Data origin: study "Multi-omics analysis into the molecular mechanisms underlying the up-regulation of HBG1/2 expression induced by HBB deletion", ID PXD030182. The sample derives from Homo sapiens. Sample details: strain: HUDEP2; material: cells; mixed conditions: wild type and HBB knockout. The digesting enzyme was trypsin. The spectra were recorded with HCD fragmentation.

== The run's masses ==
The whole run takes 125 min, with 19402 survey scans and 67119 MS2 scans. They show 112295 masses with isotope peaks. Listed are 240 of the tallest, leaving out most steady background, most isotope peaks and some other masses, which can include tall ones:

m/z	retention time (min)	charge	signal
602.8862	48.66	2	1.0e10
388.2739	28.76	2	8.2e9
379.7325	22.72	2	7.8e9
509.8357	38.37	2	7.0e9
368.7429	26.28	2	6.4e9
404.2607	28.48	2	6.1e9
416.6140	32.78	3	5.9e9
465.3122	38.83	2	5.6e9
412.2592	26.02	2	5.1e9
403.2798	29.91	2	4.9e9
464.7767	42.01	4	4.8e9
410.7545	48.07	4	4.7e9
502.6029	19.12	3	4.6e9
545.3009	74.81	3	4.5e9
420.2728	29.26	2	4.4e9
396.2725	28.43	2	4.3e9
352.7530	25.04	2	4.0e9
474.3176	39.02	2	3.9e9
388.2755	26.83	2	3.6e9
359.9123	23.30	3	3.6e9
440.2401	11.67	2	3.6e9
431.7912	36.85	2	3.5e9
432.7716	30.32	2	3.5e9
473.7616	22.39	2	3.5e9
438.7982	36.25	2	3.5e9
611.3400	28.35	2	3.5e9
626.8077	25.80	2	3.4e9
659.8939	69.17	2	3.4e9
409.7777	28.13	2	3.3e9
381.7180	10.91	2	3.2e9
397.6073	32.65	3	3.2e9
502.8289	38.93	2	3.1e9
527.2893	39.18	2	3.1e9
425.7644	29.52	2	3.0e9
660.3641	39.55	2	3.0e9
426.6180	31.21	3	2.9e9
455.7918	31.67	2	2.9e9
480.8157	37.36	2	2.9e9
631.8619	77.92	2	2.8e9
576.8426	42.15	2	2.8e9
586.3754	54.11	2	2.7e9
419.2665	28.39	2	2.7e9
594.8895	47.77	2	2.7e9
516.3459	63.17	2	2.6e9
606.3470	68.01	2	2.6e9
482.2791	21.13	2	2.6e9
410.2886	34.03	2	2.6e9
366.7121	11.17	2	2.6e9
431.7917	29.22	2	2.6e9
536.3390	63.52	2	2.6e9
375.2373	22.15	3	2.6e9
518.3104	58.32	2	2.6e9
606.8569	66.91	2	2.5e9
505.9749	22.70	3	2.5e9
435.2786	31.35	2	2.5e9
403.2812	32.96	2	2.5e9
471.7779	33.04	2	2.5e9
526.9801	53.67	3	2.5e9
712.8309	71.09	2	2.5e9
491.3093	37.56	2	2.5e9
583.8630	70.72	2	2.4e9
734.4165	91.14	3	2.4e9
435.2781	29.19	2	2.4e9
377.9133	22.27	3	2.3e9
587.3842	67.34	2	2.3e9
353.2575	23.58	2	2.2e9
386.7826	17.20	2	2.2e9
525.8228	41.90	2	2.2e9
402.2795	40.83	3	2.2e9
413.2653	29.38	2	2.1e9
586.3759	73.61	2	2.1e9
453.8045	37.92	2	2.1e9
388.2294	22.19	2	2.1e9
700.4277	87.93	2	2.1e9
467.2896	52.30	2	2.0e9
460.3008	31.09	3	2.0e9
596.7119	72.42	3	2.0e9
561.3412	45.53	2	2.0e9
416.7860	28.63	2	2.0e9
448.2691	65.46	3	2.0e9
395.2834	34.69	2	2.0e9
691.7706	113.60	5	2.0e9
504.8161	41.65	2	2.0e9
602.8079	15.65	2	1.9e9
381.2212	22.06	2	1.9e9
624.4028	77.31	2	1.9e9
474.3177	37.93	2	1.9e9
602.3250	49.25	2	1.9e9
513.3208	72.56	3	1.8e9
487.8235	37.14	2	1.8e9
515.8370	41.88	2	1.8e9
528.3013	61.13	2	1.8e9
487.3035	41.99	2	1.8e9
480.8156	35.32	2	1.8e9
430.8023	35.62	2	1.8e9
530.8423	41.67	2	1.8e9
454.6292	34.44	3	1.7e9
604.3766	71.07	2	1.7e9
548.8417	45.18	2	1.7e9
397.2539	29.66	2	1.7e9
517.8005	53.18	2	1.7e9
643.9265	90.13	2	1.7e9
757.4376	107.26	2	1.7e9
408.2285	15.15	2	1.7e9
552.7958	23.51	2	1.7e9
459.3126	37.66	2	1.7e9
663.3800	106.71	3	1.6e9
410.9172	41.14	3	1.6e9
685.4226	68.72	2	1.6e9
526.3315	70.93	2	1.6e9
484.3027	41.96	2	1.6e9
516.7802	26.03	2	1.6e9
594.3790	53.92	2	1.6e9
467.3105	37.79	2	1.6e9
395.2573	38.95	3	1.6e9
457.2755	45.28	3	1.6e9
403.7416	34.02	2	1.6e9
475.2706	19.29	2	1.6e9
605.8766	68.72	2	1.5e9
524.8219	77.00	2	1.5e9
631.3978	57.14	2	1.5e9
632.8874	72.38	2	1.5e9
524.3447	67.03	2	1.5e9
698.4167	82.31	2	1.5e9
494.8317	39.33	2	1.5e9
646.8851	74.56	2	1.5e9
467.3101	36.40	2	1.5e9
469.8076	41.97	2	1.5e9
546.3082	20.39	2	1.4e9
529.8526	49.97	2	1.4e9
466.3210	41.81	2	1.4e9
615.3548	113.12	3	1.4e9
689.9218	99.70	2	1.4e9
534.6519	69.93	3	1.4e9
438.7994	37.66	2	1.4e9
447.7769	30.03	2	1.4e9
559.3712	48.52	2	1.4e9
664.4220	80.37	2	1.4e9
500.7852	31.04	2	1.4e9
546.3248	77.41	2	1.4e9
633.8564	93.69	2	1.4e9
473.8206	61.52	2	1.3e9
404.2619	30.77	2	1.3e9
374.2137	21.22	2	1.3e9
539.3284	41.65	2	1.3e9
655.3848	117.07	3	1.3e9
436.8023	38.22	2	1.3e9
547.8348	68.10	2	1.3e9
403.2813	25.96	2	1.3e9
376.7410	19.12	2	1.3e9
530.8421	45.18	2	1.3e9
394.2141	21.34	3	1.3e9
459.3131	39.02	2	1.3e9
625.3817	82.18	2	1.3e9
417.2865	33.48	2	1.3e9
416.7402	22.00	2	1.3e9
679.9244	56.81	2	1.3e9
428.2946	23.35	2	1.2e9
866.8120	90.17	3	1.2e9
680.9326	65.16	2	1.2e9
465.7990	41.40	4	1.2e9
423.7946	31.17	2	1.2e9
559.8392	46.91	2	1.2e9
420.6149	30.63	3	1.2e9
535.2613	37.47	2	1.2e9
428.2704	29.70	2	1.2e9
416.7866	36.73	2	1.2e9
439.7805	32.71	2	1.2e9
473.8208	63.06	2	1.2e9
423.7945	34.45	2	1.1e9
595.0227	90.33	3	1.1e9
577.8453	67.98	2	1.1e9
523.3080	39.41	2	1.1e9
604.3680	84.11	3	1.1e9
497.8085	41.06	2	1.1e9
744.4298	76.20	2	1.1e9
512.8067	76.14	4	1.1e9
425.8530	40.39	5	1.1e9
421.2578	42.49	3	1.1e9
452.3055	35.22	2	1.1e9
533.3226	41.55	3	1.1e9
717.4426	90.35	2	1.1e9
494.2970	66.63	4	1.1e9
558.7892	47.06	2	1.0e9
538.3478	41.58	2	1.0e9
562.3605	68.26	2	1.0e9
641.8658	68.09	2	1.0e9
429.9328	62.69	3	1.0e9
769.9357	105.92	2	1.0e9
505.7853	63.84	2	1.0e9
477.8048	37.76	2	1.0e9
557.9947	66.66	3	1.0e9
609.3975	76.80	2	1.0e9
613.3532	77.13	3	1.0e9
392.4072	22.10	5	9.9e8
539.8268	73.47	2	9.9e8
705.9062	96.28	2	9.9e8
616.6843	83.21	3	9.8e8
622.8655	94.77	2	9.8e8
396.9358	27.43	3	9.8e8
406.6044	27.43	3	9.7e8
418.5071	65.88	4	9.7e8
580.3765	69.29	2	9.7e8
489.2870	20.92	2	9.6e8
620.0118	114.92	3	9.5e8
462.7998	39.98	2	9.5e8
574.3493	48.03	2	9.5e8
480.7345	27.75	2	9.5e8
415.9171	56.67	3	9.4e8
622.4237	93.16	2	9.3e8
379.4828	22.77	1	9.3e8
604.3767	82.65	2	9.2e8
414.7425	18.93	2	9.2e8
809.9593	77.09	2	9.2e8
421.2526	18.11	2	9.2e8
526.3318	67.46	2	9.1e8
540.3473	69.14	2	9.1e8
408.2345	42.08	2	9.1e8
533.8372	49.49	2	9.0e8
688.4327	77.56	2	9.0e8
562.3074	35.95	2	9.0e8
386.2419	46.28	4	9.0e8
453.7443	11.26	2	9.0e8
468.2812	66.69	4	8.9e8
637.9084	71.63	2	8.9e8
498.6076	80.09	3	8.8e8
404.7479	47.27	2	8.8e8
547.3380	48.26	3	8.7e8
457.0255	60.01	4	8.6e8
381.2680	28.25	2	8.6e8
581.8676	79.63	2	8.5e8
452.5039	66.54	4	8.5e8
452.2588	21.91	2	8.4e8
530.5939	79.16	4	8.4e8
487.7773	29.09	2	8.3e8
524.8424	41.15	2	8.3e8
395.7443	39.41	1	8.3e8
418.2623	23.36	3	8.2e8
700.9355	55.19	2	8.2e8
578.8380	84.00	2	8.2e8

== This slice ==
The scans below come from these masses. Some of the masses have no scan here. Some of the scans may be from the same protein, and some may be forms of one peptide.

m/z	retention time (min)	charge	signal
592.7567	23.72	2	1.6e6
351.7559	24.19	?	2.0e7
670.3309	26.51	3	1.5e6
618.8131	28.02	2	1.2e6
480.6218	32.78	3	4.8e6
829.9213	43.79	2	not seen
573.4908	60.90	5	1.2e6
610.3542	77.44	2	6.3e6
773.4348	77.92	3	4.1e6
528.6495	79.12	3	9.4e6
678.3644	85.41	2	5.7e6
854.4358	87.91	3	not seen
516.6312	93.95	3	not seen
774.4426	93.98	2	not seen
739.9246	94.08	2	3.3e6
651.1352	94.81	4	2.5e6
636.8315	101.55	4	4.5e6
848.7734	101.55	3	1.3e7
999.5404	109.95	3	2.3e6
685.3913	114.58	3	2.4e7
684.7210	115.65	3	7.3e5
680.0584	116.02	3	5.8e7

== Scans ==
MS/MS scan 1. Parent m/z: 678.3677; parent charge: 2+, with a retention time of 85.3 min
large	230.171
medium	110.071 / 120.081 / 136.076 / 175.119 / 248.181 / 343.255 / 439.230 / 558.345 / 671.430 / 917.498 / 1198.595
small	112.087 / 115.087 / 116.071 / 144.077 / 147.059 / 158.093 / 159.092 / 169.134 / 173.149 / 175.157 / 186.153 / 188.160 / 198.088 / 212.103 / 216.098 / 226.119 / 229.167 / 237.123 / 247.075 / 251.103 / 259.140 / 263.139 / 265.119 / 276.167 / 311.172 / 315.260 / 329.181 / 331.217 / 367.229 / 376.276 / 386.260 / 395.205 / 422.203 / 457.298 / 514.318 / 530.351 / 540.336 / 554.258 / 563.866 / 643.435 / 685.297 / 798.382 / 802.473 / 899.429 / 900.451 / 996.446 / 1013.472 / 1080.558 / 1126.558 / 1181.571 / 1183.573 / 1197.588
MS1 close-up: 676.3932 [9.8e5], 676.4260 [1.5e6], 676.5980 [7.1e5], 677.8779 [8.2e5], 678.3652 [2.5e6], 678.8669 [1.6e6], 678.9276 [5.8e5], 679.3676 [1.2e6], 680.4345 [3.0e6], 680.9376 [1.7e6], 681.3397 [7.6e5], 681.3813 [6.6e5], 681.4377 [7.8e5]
Interpretation: (+229.16)-LNTIMDYTR
ID confidence: high, 90%
Matched peaks:
intact tag	230.171
y1	175.119
y3	439.230
Imm-Y	136.076
b6	917.498
b3	558.345
b4	671.430
b1	343.255
a1	315.260
y8	1013.472
y2-NH3	259.140
y1-NH3	158.093
b2	457.298
a3	530.351
b5	802.473
Imm-R-NH3	112.087
a4	643.435
NT internal	216.098
y2	276.167
YT internal	265.119
y3-NH3	422.203
YT-CO internal	237.123
b3-H2O	540.336
y6	798.382
NT-H2O internal	198.088
y8-NH3	996.446
y4	554.258
MD internal	247.075
b7	1080.558
NTI-H2O internal	311.172
y7	899.429
NTI internal	329.181
y5	685.297

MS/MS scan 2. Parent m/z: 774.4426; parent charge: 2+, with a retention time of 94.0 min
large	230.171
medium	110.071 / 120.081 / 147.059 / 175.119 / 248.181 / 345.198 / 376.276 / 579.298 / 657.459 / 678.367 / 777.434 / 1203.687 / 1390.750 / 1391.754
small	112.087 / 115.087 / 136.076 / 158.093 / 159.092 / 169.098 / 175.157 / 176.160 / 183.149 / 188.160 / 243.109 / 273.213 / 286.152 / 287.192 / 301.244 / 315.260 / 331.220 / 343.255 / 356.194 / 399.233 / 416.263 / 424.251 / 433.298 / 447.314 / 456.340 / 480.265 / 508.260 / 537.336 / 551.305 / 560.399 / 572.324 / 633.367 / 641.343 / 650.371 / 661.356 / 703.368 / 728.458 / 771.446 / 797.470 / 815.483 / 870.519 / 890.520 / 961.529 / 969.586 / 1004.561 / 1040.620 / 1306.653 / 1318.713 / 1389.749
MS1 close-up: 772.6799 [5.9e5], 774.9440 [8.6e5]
Interpretation: (+229.16)-DYAVVLNQLGAR
ID confidence: very high, 99%
Matched peaks:
intact tag	230.171
y1	175.119
b4	678.367
b1	345.198
b3	579.298
b5	777.434
y11	1203.687
Imm-Y	136.076
y1-NH3	158.093
b2	508.260
y8	870.519
a2	480.265
y6-NH3	641.343
y9	969.586
y10	1040.620
Imm-R-NH3	112.087
b6	890.520
a3	551.305
b7	1004.561
LNQ internal	356.194
a4	650.371
y7	771.446
y4-NH3	399.233
y4	416.263
y3-NH3	286.152

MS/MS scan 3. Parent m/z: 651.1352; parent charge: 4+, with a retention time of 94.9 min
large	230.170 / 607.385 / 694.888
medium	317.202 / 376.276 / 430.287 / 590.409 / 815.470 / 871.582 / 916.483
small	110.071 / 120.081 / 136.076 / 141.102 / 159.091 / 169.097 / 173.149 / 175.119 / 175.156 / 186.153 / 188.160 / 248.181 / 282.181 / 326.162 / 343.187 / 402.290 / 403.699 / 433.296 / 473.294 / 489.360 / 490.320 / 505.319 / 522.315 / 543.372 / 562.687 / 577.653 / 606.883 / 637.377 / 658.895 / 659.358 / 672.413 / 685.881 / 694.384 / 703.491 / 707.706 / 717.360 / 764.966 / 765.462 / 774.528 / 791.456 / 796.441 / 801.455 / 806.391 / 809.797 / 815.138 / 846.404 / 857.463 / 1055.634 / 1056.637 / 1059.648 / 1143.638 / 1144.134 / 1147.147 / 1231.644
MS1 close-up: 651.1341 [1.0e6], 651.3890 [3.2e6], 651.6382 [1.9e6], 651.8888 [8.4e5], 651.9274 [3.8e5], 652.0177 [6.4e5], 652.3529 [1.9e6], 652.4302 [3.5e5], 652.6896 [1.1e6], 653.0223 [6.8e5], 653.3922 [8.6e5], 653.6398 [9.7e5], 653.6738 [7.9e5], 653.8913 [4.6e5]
Interpretation: (+229.16)-SILEEDK(+229.16)DWRPAITIK(+229.16)
ID confidence: very high, 99%
Matched peaks:
y8^2	607.385
b8^2	694.888
intact tag	230.170
y1	376.276
y6	871.582
K(+229.16)DWR internal	815.470
y3	590.409
b1	317.202
b2	430.287
b6	916.483
y2	489.360
b4	672.413
b3	543.372
WR internal	343.187
DK(+229.16) internal	473.294
PA internal	169.097
y4	703.491
Imm-W	159.091
b5	801.455
a2	402.290
b7^2	637.377
b10-NH3^2	857.463
b10^3	577.653
y10^3	562.687
PAI internal	282.181
EDK(+229.16)D internal	717.360
PA-CO internal	141.102
b8-H2O^2	685.881
y5	774.528

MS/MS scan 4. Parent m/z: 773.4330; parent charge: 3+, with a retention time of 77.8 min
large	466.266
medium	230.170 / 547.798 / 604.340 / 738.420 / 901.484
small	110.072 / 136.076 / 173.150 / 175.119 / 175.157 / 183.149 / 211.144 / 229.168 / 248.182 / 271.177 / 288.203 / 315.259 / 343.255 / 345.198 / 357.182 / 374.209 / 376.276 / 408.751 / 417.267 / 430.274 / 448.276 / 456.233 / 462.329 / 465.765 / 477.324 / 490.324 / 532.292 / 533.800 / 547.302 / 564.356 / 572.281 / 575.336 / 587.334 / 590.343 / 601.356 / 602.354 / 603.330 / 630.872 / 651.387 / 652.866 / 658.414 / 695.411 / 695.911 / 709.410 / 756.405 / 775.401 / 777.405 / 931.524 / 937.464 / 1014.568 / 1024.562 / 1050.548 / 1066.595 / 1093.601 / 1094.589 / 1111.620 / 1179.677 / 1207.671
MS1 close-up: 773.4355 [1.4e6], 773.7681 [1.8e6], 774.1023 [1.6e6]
Interpretation: (+229.16)-DK(+229.16)NDYLPLYSSSTK(+229.16)
ID confidence: very high, 99%
Matched peaks:
b4^2	466.266
b5^2	547.798
b6^2	604.340
intact tag	230.170
y5	738.420
y6	901.484
b4	931.524
y8	1111.620
LP-CO internal	183.149
y4	651.387
b5	1094.589
y1	376.276
LP internal	211.144
b7^2	652.866
y3	564.356
y2	477.324
Imm-Y	136.076
b6	1207.671
a6	1179.677
y7	1014.568
b8^2	709.410
a5	1066.595
b1	345.198
y8-H2O	1093.601
b3^2	408.751
YLP internal	374.209
K(+229.16)ND internal	587.334

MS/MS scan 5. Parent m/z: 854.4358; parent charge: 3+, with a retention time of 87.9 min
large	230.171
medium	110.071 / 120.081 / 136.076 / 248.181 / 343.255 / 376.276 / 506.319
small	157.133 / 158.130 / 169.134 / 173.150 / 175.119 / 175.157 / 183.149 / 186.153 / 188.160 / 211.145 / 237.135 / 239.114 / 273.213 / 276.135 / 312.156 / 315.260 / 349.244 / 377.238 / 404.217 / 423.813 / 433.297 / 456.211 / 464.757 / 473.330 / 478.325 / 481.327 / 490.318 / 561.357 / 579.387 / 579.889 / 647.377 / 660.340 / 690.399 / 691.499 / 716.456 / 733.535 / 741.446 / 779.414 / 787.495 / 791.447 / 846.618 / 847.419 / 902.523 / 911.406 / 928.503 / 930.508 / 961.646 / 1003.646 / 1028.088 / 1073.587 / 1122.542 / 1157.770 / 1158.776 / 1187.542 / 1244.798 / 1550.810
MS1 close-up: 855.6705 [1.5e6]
Interpretation: (+229.16)-FQGM(+15.99)SDFQYLAVHTEAGGK(+229.16) with an M+1 precursor
ID confidence: high, 95%
Matched peaks:
intact tag	230.171
Imm-H	110.071
y1	376.276
Imm-F	120.081
Imm-Y	136.076
y6	791.447
b6-CH4SO	847.419
y5	690.399
y3	490.318
y4	561.357
b6	911.406
y7	928.503
b8-CH4SO	1122.542
a1	349.244
y7^2	464.757
y2	433.297
b1	377.238

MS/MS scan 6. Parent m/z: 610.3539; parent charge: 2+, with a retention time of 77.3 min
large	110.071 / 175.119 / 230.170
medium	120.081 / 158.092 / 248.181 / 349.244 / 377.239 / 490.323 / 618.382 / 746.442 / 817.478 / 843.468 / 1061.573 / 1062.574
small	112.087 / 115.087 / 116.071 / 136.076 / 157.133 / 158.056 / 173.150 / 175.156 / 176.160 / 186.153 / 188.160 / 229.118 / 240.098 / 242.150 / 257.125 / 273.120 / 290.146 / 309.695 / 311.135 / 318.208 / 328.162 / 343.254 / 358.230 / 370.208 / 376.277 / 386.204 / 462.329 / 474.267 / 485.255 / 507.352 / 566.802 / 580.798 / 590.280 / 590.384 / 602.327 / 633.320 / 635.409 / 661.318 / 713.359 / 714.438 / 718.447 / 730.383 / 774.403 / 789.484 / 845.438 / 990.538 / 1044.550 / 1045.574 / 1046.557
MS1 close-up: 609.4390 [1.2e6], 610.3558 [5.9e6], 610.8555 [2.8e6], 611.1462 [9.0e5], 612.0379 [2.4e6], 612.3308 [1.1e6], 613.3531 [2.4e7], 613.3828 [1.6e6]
Interpretation: (+229.16)-FLQQALDR
ID confidence: very high, 99%
Matched peaks:
y1	175.119
intact tag	230.170
b3	618.382
b1	377.239
b2	490.323
b4	746.442
y7	843.468
y1-NH3	158.092
b5	817.478
Imm-F	120.081
a1	349.244
y2-NH3	273.120
Imm-R-NH3	112.087
y6	730.383
a4	718.447
LQ internal	242.150
y5	602.327
y4	474.267
y2	290.146
a3	590.384
a2	462.329
LQQ internal	370.208
a5	789.484
y6-NH3	713.359
QQA internal	328.162
y3-NH3	386.204
QQ internal	257.125
LD internal	229.118

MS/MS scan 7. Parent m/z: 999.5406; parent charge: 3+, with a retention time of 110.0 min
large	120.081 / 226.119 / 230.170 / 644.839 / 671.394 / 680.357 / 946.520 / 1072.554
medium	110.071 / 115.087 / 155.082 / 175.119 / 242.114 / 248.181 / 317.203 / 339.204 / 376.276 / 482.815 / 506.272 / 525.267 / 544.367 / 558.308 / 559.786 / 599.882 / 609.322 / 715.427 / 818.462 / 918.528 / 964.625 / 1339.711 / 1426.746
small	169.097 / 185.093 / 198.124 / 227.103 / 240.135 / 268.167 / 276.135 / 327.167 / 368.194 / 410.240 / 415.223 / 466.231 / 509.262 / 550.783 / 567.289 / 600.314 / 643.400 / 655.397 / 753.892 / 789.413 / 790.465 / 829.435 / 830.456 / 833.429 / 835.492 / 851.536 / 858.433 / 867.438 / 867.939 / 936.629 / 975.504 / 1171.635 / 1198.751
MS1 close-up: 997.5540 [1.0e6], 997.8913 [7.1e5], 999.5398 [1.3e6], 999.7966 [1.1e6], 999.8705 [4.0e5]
Interpretation: (+229.16)-SPGSIFQPQLADVSPGLPAAQAQPSFR with an M+1 precursor
ID confidence: high, 90%
Matched peaks:
b7	946.520
intact tag	230.170
Imm-F	120.081
y10	1072.554
b5	671.394
y13	1339.711
b6	818.462
b4	558.308
y4	506.272
b1	317.203
PQLAD internal	525.267
y1	175.119
y14	1426.746
PQL internal	339.204
PGS internal	242.114
a7	918.528
a5	643.400
y7	833.429
PAA internal	240.135
y9	975.504
b9	1171.635
PGL internal	268.167
PAAQAQ internal	567.289
PQLA internal	410.240
a6	790.465
PAAQ internal	368.194

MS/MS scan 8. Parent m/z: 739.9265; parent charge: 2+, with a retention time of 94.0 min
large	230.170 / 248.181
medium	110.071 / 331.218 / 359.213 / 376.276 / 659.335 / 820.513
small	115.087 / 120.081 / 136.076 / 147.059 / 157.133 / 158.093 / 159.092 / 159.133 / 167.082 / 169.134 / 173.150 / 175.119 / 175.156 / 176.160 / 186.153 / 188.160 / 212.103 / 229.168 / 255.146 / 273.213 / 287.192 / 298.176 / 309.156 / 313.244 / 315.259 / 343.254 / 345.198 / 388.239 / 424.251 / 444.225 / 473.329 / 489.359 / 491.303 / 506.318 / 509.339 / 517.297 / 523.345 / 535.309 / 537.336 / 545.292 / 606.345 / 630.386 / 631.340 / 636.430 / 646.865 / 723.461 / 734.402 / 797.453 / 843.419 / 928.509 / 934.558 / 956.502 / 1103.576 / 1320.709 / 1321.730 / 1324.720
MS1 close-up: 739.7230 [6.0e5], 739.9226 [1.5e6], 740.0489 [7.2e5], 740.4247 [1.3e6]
Interpretation: (+229.16)-EWNPSLFK(+229.16)
ID confidence: very high, 99%
Matched peaks:
intact tag	230.170
y1	376.276
b1	359.213
y5	820.513
b3	659.335
a1	331.218
y2	523.345
Imm-F	120.081
b2	545.292
a2	517.297
Imm-W	159.092
a3	631.340
y3	636.430
b5	843.419
y6	934.558
b6	956.502
y4	723.461
a6	928.509
y2-NH3	506.318
b7	1103.576
PSL internal	298.176

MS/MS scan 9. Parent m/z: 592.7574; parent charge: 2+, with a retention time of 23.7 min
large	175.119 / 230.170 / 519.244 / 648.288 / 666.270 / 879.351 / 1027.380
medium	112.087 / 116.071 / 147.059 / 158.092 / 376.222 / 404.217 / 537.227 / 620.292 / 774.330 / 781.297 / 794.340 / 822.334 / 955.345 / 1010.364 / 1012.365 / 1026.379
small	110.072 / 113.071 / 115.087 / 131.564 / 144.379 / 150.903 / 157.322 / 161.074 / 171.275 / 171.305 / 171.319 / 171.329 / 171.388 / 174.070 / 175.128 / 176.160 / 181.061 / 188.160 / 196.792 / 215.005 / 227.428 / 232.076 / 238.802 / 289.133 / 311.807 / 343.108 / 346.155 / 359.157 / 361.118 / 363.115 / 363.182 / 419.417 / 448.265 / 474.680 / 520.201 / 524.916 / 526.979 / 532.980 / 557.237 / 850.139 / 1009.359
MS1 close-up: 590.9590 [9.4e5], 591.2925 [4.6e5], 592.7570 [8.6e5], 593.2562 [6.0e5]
Interpretation: [+229.1629]-C[+71.0371]DEC[+71.0371]GMR
ID confidence: high, 90%
Matched peaks:
y1	175.119
y5	666.270
b2	519.244
intact tag	230.170
b3	648.288
b5	879.351
y4	537.227
y1-NH3	158.092
a4	794.340
a3	620.292
Imm-R-NH3	112.087
b1	404.217
y6	781.297
a1	376.222
b4	822.334
y2-NH3	289.133
y3-NH3	346.155
y4-NH3	520.201
EC[+71.0371]G-H2O internal	343.108
C[+71.0371]GM internal	363.115
y3	363.182
C[+71.0371]G internal	232.076
EC[+71.0371]G internal	361.118

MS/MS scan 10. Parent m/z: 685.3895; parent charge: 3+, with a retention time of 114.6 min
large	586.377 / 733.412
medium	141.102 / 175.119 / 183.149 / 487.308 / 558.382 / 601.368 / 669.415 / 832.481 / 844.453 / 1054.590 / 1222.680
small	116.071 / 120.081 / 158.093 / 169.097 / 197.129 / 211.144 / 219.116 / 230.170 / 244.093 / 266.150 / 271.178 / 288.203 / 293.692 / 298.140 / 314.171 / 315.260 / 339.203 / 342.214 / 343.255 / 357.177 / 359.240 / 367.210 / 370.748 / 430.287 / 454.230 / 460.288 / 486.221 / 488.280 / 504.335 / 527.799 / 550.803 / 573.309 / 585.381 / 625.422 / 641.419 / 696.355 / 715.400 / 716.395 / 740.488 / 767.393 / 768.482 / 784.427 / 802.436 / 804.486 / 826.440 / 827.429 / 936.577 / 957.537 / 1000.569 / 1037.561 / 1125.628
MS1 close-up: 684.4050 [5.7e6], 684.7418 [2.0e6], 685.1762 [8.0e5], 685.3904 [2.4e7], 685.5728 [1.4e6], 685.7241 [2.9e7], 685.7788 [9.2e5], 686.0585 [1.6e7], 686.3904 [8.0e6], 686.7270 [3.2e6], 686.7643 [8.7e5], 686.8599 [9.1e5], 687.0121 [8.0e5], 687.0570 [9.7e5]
Interpretation: (+229.16)-LSGVM(+15.99)VPAPIQDLEALR
ID confidence: very high, 99%
Matched peaks:
b4	586.377
b5	733.412
b3	487.308
y9	1054.590
PI-CO internal	183.149
b5-CH4SO	669.415
y11	1222.680
y7	844.453
y5	601.368
a4	558.382
y1	175.119
PA-CO internal	141.102
b6	832.481
y6	716.395
PA internal	169.097
y8	957.537
y3	359.240
PIQD internal	454.230
PI internal	211.144
b6-CH4SO	768.482
b1	343.255
intact tag	230.170
y7-NH3	827.429
y10	1125.628
PIQ internal	339.203
b2	430.287
a6	804.486
y1-NH3	158.093
IQD internal	357.177
y9^2	527.799
QD internal	244.093
y4	488.280
y7-H2O	826.440
LEA internal	314.171
a1	315.260
b5-H2O	715.400
PIQDLE internal	696.355
VP internal	197.129
PAP internal	266.150
b8-CH4SO	936.577
QDLE internal	486.221
y14^2	784.427
y2-NH3	271.178
y2	288.203
b8	1000.569
y9-NH3	1037.561
y3-NH3	342.214

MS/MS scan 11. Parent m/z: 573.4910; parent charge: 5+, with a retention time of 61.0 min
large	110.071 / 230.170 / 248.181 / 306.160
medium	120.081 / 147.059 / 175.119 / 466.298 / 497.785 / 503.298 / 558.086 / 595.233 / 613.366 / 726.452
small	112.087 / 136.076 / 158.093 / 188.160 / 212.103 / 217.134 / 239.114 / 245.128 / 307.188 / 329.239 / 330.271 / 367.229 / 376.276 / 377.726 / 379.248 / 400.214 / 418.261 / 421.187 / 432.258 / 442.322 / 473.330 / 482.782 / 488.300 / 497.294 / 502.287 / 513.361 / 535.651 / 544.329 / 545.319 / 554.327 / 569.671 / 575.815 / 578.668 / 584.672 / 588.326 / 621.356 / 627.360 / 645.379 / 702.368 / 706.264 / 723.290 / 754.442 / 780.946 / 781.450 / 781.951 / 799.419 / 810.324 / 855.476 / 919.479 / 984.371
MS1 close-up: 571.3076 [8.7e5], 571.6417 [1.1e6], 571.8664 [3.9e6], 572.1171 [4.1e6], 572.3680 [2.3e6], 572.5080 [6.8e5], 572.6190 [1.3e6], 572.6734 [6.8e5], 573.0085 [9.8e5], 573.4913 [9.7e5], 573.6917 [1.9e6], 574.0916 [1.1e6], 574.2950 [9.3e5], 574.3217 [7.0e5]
Interpretation: [+229.1629]-HVFIHTGEK[+229.1629]PFQC[+71.0371]SQC[+71.0371]DMR
ID confidence: high, 90%
Matched peaks:
Imm-H	110.071
intact tag	230.170
y2	306.160
b9^3	503.298
b4	726.452
y1	175.119
b3	613.366
y4	595.233
Imm-F	120.081
b2	466.298
b1	367.229
b11^3	584.672
b5^2	432.258
TGEK[+229.1629] internal	645.379
b6^2	482.782
y5-NH3	706.264
y5	723.290
y6	810.324
b8^2	575.815
y1-NH3	158.093
PF-CO internal	217.134
GEK[+229.1629] internal	544.329
y3	421.187
b12^3	627.360
b10^3	535.651
y7	984.371
HT internal	239.114
b3^2	307.188
PF internal	245.128
b9^2	754.442
b7-H2O^2	502.287
Imm-R-NH3	112.087

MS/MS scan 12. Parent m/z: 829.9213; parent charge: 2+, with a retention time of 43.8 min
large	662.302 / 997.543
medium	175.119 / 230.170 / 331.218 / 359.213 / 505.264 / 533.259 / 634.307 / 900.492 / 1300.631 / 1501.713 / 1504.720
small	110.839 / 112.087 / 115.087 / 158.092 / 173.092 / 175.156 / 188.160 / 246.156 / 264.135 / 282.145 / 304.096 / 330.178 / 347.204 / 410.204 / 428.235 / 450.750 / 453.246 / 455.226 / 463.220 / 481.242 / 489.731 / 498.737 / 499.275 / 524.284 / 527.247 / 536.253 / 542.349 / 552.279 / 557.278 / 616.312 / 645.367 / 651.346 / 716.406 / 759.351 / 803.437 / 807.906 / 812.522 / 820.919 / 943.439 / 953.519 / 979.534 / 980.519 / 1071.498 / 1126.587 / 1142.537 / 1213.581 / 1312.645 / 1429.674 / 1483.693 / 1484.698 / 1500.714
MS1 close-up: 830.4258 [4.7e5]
Interpretation: [+229.1629]-EC[+71.0371]EPPSAGAAVTAR
ID confidence: high, 90%
Matched peaks:
y11	997.543
b3	662.302
intact tag	230.170
a3	634.307
b1	359.213
y1	175.119
b2	533.259
a1	331.218
y10	900.492
a2	505.264
y13	1300.631
y11-NH3	980.519
b4	759.351
b9	1142.537
y9	803.437
b10	1213.581
y1-NH3	158.092
y8	716.406
b8	1071.498
y7	645.367
y11^2	499.275
PPSAGA internal	481.242
y12	1126.587
PPS internal	282.145
y3-NH3	330.178
y2	246.156
b11	1312.645
TA internal	173.092
y11-H2O	979.534
y3	347.204
Imm-R-NH3	112.087
b6	943.439
PPSAG internal	410.204
y10^2	450.750
PPS-H2O internal	264.135
PSAGAA internal	455.226
p-H2O^2	820.919
C[+71.0371]E internal	304.096

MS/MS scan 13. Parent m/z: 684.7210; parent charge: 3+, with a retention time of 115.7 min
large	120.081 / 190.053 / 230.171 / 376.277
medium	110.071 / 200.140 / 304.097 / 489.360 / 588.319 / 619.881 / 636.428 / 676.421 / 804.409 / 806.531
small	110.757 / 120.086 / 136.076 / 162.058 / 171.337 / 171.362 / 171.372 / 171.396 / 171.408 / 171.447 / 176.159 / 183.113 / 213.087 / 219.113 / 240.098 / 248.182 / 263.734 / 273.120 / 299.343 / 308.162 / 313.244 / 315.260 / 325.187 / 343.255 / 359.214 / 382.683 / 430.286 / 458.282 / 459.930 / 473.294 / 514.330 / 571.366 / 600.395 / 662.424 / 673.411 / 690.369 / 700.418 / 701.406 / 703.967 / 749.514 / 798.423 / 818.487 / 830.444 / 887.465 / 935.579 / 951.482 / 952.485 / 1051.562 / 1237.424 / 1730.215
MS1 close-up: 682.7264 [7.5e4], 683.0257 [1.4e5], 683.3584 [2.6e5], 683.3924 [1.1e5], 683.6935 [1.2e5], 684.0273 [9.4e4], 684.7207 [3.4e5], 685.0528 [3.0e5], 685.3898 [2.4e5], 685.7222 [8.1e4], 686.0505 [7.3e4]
Interpretation: (+42.01)-M(+15.99)NIDDK(+229.16)LEGLFLK(+229.16)
ID confidence: very high, 99%
Matched peaks:
Imm-F	120.081
b1	190.053
intact tag	230.171
y1	376.277
y2	489.360
y3	636.428
b2	304.097
DDK(+229.16) internal	588.319
y5	806.531
b2-CH4SO	240.098
IDDK(+229.16) internal	701.406
y4	749.514
y10^2	818.487
DK(+229.16) internal	473.294
y6	935.579
K(+229.16)LE internal	600.395
a1	162.058

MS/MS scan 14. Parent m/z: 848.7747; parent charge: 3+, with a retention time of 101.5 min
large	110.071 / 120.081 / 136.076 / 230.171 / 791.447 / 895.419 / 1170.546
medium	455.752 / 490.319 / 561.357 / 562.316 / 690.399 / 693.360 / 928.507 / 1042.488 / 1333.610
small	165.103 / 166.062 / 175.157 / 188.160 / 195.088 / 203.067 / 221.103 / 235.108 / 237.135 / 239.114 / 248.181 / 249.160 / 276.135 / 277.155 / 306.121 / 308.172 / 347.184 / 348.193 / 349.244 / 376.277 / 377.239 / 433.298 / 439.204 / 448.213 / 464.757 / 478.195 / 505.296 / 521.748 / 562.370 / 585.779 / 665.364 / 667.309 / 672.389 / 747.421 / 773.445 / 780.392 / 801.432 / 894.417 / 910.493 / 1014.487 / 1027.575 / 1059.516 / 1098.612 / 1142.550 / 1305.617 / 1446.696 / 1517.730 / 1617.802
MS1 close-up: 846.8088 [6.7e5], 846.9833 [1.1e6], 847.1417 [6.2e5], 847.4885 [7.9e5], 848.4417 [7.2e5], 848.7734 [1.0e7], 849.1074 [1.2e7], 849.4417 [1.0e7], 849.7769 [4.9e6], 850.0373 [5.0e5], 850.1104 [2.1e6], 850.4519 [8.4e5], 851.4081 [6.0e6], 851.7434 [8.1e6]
Interpretation: (+229.16)-FQGMSDFQYLAVHTEAGGK(+229.16)
ID confidence: very high, 99%
Matched peaks:
b6	895.419
Imm-H	110.071
Imm-F	120.081
Imm-Y	136.076
y6	791.447
b8	1170.546
intact tag	230.171
y4	561.357
y5	690.399
y3	490.319
y7	928.507
b7	1042.488
b4	693.360
b9	1333.610
b3	562.316
y7-H2O^2	455.752
b2	505.296
b1	377.239
FQ internal	276.135
y1	376.277
y2	433.298
b5	780.392
HT internal	239.114
b10	1446.696
VH internal	237.135
y7^2	464.757
b11	1517.730
a8	1142.550
y9	1098.612
y5-H2O	672.389
y8	1027.575
y7-H2O	910.493
a9	1305.617
YL internal	277.155
a4	665.364
a1	349.244
SD internal	203.067
a7	1014.487
YL-CO internal	249.160
AVH internal	308.172
HT-H2O internal	221.103
SDFQ internal	478.195
YLA internal	348.193

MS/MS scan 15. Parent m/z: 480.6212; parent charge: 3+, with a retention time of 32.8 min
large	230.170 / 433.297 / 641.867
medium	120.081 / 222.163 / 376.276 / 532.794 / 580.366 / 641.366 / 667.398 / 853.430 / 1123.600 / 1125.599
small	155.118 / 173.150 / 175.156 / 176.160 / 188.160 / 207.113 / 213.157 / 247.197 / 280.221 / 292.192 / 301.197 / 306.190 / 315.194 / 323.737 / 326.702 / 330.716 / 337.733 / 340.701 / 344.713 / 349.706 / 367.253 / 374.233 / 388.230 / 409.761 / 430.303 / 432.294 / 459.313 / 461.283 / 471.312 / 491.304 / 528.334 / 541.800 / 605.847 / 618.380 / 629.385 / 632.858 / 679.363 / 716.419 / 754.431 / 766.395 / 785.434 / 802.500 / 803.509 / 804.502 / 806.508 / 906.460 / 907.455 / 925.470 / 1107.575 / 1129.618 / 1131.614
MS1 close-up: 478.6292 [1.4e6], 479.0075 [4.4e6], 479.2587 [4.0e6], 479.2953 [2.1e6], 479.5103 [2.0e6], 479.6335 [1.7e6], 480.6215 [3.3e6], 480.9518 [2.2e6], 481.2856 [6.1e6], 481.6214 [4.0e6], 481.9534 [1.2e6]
Interpretation: (+229.16)-K(+229.16)SSGMDK(+229.16)
ID confidence: high, 90%
Matched peaks:
intact tag	230.170
y1	376.276
b6^2	532.794
y6	853.430
y2	491.304
y4	679.363
b2^2	337.733
y5	766.395
b4^2	409.761

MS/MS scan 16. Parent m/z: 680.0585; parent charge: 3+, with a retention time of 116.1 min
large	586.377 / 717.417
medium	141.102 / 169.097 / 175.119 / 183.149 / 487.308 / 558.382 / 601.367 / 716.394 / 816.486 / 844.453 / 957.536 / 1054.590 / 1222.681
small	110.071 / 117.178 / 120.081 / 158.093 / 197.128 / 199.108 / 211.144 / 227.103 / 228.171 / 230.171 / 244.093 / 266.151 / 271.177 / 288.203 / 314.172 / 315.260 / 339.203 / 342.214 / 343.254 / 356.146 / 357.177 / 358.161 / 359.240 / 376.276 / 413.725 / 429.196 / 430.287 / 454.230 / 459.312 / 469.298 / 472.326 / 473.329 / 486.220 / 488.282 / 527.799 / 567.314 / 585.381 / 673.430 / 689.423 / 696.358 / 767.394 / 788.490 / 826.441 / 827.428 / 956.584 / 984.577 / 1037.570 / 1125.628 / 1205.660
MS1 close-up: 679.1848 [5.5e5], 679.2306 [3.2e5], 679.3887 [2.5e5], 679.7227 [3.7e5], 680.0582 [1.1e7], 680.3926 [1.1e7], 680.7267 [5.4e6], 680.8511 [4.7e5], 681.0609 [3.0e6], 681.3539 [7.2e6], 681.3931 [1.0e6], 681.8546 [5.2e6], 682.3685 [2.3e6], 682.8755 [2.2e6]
Relative to scan 10, this peptide measures about 15.99 Da lighter. Shared peaks include that scan's y5, y6, y7, y8, y9, y9^2, y10 and y11. Shifted by that mass: that scan's b5 to 717.417, b6 to 816.486, b8 to 984.577.
Interpretation: (+229.16)-LSGVMVPAPIQDLEALR
ID confidence: very high, 99%
Matched peaks:
b4	586.377
b5	717.417
PI-CO internal	183.149
y7	844.453
y9	1054.590
b3	487.308
a4	558.382
b6	816.486
y11	1222.681
y5	601.367
PA-CO internal	141.102
y6	716.394
y1	175.119
PA internal	169.097
y8	957.536
y3	359.240
intact tag	230.171
b1	343.254
a5	689.423
PIQD internal	454.230
PI internal	211.144
y7-NH3	827.428
PIQ internal	339.203
b2	430.287
y10	1125.628
a6	788.490
a1	315.260
IQD internal	357.177
y4	488.282
y7-H2O	826.441
y9^2	527.799
b8	984.577
y2	288.203
y1-NH3	158.093
QD internal	244.093
y7-H2O^2	413.725
LEA internal	314.172
PAP internal	266.151
y2-NH3	271.177
QDLE internal	486.220
PIQDL internal	567.314
PIQDLE internal	696.358
y3-NH3	342.214
y9-NH3	1037.570
DLEA internal	429.196
a8	956.584
VP internal	197.128
y11-NH3	1205.660
b3-H2O	469.298
DLE internal	358.161
a3	459.312

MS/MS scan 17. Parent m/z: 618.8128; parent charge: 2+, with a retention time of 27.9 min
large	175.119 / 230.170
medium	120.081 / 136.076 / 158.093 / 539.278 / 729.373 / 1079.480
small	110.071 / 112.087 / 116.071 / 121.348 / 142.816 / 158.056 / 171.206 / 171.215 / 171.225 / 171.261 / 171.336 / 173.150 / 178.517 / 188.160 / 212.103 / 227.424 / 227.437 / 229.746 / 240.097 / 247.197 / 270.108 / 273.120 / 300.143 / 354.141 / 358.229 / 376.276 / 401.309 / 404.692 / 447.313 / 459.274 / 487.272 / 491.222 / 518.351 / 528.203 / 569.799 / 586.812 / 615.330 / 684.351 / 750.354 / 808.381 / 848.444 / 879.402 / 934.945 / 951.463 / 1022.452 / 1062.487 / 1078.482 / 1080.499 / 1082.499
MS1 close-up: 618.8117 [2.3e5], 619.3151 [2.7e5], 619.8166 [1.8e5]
Interpretation: (+229.16)-QEQNFADR
ID confidence: high, 95%
Matched peaks:
y1	175.119
intact tag	230.170
Imm-F	120.081
y1-NH3	158.093
b4	729.373
b1	358.229
b2	487.272
Imm-R-NH3	112.087
b3	615.330
y6	750.354
y2-NH3	273.120
y7	879.402
a2	459.274
y4-NH3	491.222

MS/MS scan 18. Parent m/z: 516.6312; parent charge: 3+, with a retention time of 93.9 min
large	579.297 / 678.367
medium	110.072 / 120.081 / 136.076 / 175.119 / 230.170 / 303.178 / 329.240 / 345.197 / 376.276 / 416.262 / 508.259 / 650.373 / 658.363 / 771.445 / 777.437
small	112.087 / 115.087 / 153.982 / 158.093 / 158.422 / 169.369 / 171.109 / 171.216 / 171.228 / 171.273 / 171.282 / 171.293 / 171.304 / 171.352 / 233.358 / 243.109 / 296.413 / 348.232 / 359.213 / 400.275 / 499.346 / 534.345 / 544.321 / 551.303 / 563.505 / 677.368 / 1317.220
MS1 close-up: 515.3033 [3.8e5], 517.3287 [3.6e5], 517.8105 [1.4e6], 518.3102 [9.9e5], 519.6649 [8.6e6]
Same neutral mass as scan 2, in a different charge state and at about the same time. The peaks in common include that scan's b1, b2, b3, b4, b5, y1, y4 and y7.
Interpretation: (+229.16)-DYAVVLNQLGAR
ID confidence: very high, 99%
Matched peaks:
b3	579.297
b4	678.367
intact tag	230.170
b2	508.259
y6	658.363
y1	175.119
y7	771.445
b5	777.437
a4	650.373
y4	416.262
y3	303.178
Imm-Y	136.076
b1	345.197
a3	551.303
y5	544.321
y1-NH3	158.093
NQ internal	243.109
Imm-R-NH3	112.087

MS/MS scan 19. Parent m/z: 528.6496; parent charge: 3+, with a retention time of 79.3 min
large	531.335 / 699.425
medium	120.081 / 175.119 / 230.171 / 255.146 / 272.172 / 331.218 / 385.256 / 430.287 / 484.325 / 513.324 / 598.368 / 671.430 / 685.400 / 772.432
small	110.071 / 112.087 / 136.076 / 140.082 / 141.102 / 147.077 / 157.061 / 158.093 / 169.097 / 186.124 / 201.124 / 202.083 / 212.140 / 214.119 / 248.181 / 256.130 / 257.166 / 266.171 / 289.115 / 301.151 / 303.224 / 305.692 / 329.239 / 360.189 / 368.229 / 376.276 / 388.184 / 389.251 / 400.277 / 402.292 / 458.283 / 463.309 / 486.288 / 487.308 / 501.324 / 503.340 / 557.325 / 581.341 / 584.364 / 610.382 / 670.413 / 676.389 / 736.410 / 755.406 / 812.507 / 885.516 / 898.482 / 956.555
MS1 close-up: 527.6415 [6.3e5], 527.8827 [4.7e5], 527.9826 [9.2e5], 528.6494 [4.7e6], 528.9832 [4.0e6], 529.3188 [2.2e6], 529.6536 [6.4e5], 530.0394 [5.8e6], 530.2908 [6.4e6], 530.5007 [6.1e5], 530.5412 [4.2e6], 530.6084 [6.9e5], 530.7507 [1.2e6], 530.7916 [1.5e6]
Interpretation: (+229.16)-TVTPALSSNVLPR
ID confidence: very high, 99%
Matched peaks:
b3	531.335
b5	699.425
y7	772.432
b3-H2O	513.324
b2	430.287
y2	272.172
y1	175.119
intact tag	230.171
y2-NH3	255.146
a5	671.430
y6	685.400
b1	331.218
y3	385.256
y5	598.368
y4	484.325
y8	885.516
PA internal	169.097
SN internal	202.083
PA-CO internal	141.102
SSN internal	289.115
SSNV internal	388.184
a2	402.292
y1-NH3	158.093
SNV internal	301.151
a3	503.340
b6	812.507
y9	956.555
y3-NH3	368.229
NV-CO internal	186.124
VT internal	201.124
y7-NH3	755.406
Imm-R-NH3	112.087
y5-NH3	581.341
b4-H2O	610.382
a1	303.224
NV internal	214.119

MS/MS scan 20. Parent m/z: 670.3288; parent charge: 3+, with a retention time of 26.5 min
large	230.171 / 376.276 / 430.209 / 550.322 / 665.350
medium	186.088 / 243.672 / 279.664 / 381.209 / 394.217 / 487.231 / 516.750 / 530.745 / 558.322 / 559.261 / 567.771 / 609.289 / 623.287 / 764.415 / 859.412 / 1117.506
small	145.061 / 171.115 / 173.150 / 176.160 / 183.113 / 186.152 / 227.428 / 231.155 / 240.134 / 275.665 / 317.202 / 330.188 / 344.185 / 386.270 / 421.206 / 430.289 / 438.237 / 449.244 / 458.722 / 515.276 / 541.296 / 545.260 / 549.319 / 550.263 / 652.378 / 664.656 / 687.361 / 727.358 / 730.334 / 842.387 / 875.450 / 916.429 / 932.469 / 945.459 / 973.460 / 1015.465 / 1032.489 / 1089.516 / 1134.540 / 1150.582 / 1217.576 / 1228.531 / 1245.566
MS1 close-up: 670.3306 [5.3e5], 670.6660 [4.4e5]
Interpretation: [+229.1629]-RGDEGDGGSGQVDC[+71.0371]K[+229.1629]
ID confidence: high, 90%
Matched peaks:
y3	665.350
y2	550.322
b6^2	430.209
intact tag	230.171
y1	376.276
y4	764.415
b3^2	279.664
b11^2	623.287
b10^2	559.261
b6	859.412
b9^2	530.745
b3	558.322
b8^2	487.231
b10	1117.506
GQ internal	186.088
b6-NH3	842.387
a11	1217.576
b1	386.270
b11	1245.566
a10	1089.516
b4^2	344.185
b3-NH3	541.296
b4	687.361
y5-NH3	875.450
b5-NH3	727.358
p-NH3^3	664.656
b8	973.460
a8	945.459
b7	916.429
b6-H2O^2	421.206
b13^2	730.334
b7^2	458.722
GS internal	145.061
y9	1150.582
y2^2	275.665
b11-NH3	1228.531
y6-NH3	932.469

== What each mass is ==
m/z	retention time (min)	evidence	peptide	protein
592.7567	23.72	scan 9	[+229.1629]-C[+71.0371]DEC[+71.0371]GMR	ZNF148 (or a close relative)
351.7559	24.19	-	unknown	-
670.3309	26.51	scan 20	[+229.1629]-RGDEGDGGSGQVDC[+71.0371]K[+229.1629]	CUL7
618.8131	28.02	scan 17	(+229.16)-QEQNFADR	CUL7
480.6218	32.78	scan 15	(+229.16)-K(+229.16)SSGMDK(+229.16)	ZNF148
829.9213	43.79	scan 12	[+229.1629]-EC[+71.0371]EPPSAGAAVTAR	LNPK
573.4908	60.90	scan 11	[+229.1629]-HVFIHTGEK[+229.1629]PFQC[+71.0371]SQC[+71.0371]DMR	ZNF148
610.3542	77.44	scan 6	(+229.16)-FLQQALDR	ZNF148
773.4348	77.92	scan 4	(+229.16)-DK(+229.16)NDYLPLYSSSTK(+229.16)	ZNF148
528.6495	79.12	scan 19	(+229.16)-TVTPALSSNVLPR	LNPK
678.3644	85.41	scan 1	(+229.16)-LNTIMDYTR	ABCC1 (or a close relative)
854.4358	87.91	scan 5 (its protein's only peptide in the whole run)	(+229.16)-FQGM(+15.99)SDFQYLAVHTEAGGK(+229.16) with an M+1 precursor	GTF3C5 (rests on one peptide)
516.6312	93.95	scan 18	(+229.16)-DYAVVLNQLGAR	CUL7
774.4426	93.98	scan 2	(+229.16)-DYAVVLNQLGAR	CUL7
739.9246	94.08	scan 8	(+229.16)-EWNPSLFK(+229.16)	ABCC1
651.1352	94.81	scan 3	(+229.16)-SILEEDK(+229.16)DWRPAITIK(+229.16)	UBE2I
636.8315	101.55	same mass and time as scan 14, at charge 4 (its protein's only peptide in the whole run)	(+229.16)-FQGMSDFQYLAVHTEAGGK(+229.16)	GTF3C5 (rests on one peptide)
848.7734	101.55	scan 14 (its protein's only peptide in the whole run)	(+229.16)-FQGMSDFQYLAVHTEAGGK(+229.16)	GTF3C5 (rests on one peptide)
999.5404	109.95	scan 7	(+229.16)-SPGSIFQPQLADVSPGLPAAQAQPSFR with an M+1 precursor	CUL7
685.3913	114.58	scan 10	(+229.16)-LSGVM(+15.99)VPAPIQDLEALR	ATXN10
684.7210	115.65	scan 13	(+42.01)-M(+15.99)NIDDK(+229.16)LEGLFLK(+229.16)	ZNF148
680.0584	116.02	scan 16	(+229.16)-LSGVMVPAPIQDLEALR	ATXN10

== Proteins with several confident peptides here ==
- Scans 1 and 8: 2 peptides of Multidrug resistance-associated protein 1 (ABCC1, P33527). These scans cover residues 308-315 and 1488-1496 of its 1531 residues. 1 of the peptides could also come from a close relative.
- Scans 2, 7, 17, 18 and 20: 4 peptides of Cullin-7 (CUL7, Q14999). These scans cover residues 47-61, 326-352, 741-752 and 1020-1027 of its 1698 residues.
- Scans 4, 6, 9, 11, 13 and 15: 6 peptides of Zinc finger protein 148 (ZNF148, Q9UQR1). These scans cover residues 1-13, 189-207, 229-235, 323-329, 341-354 and 608-615 of its 794 residues. 1 of the peptides could also come from a close relative.
- Scans 12 and 19: 2 peptides of Endoplasmic reticulum junction formation protein lunapark (LNPK, Q9C0E8). These scans cover residues 148-161 and 211-223 of its 428 residues.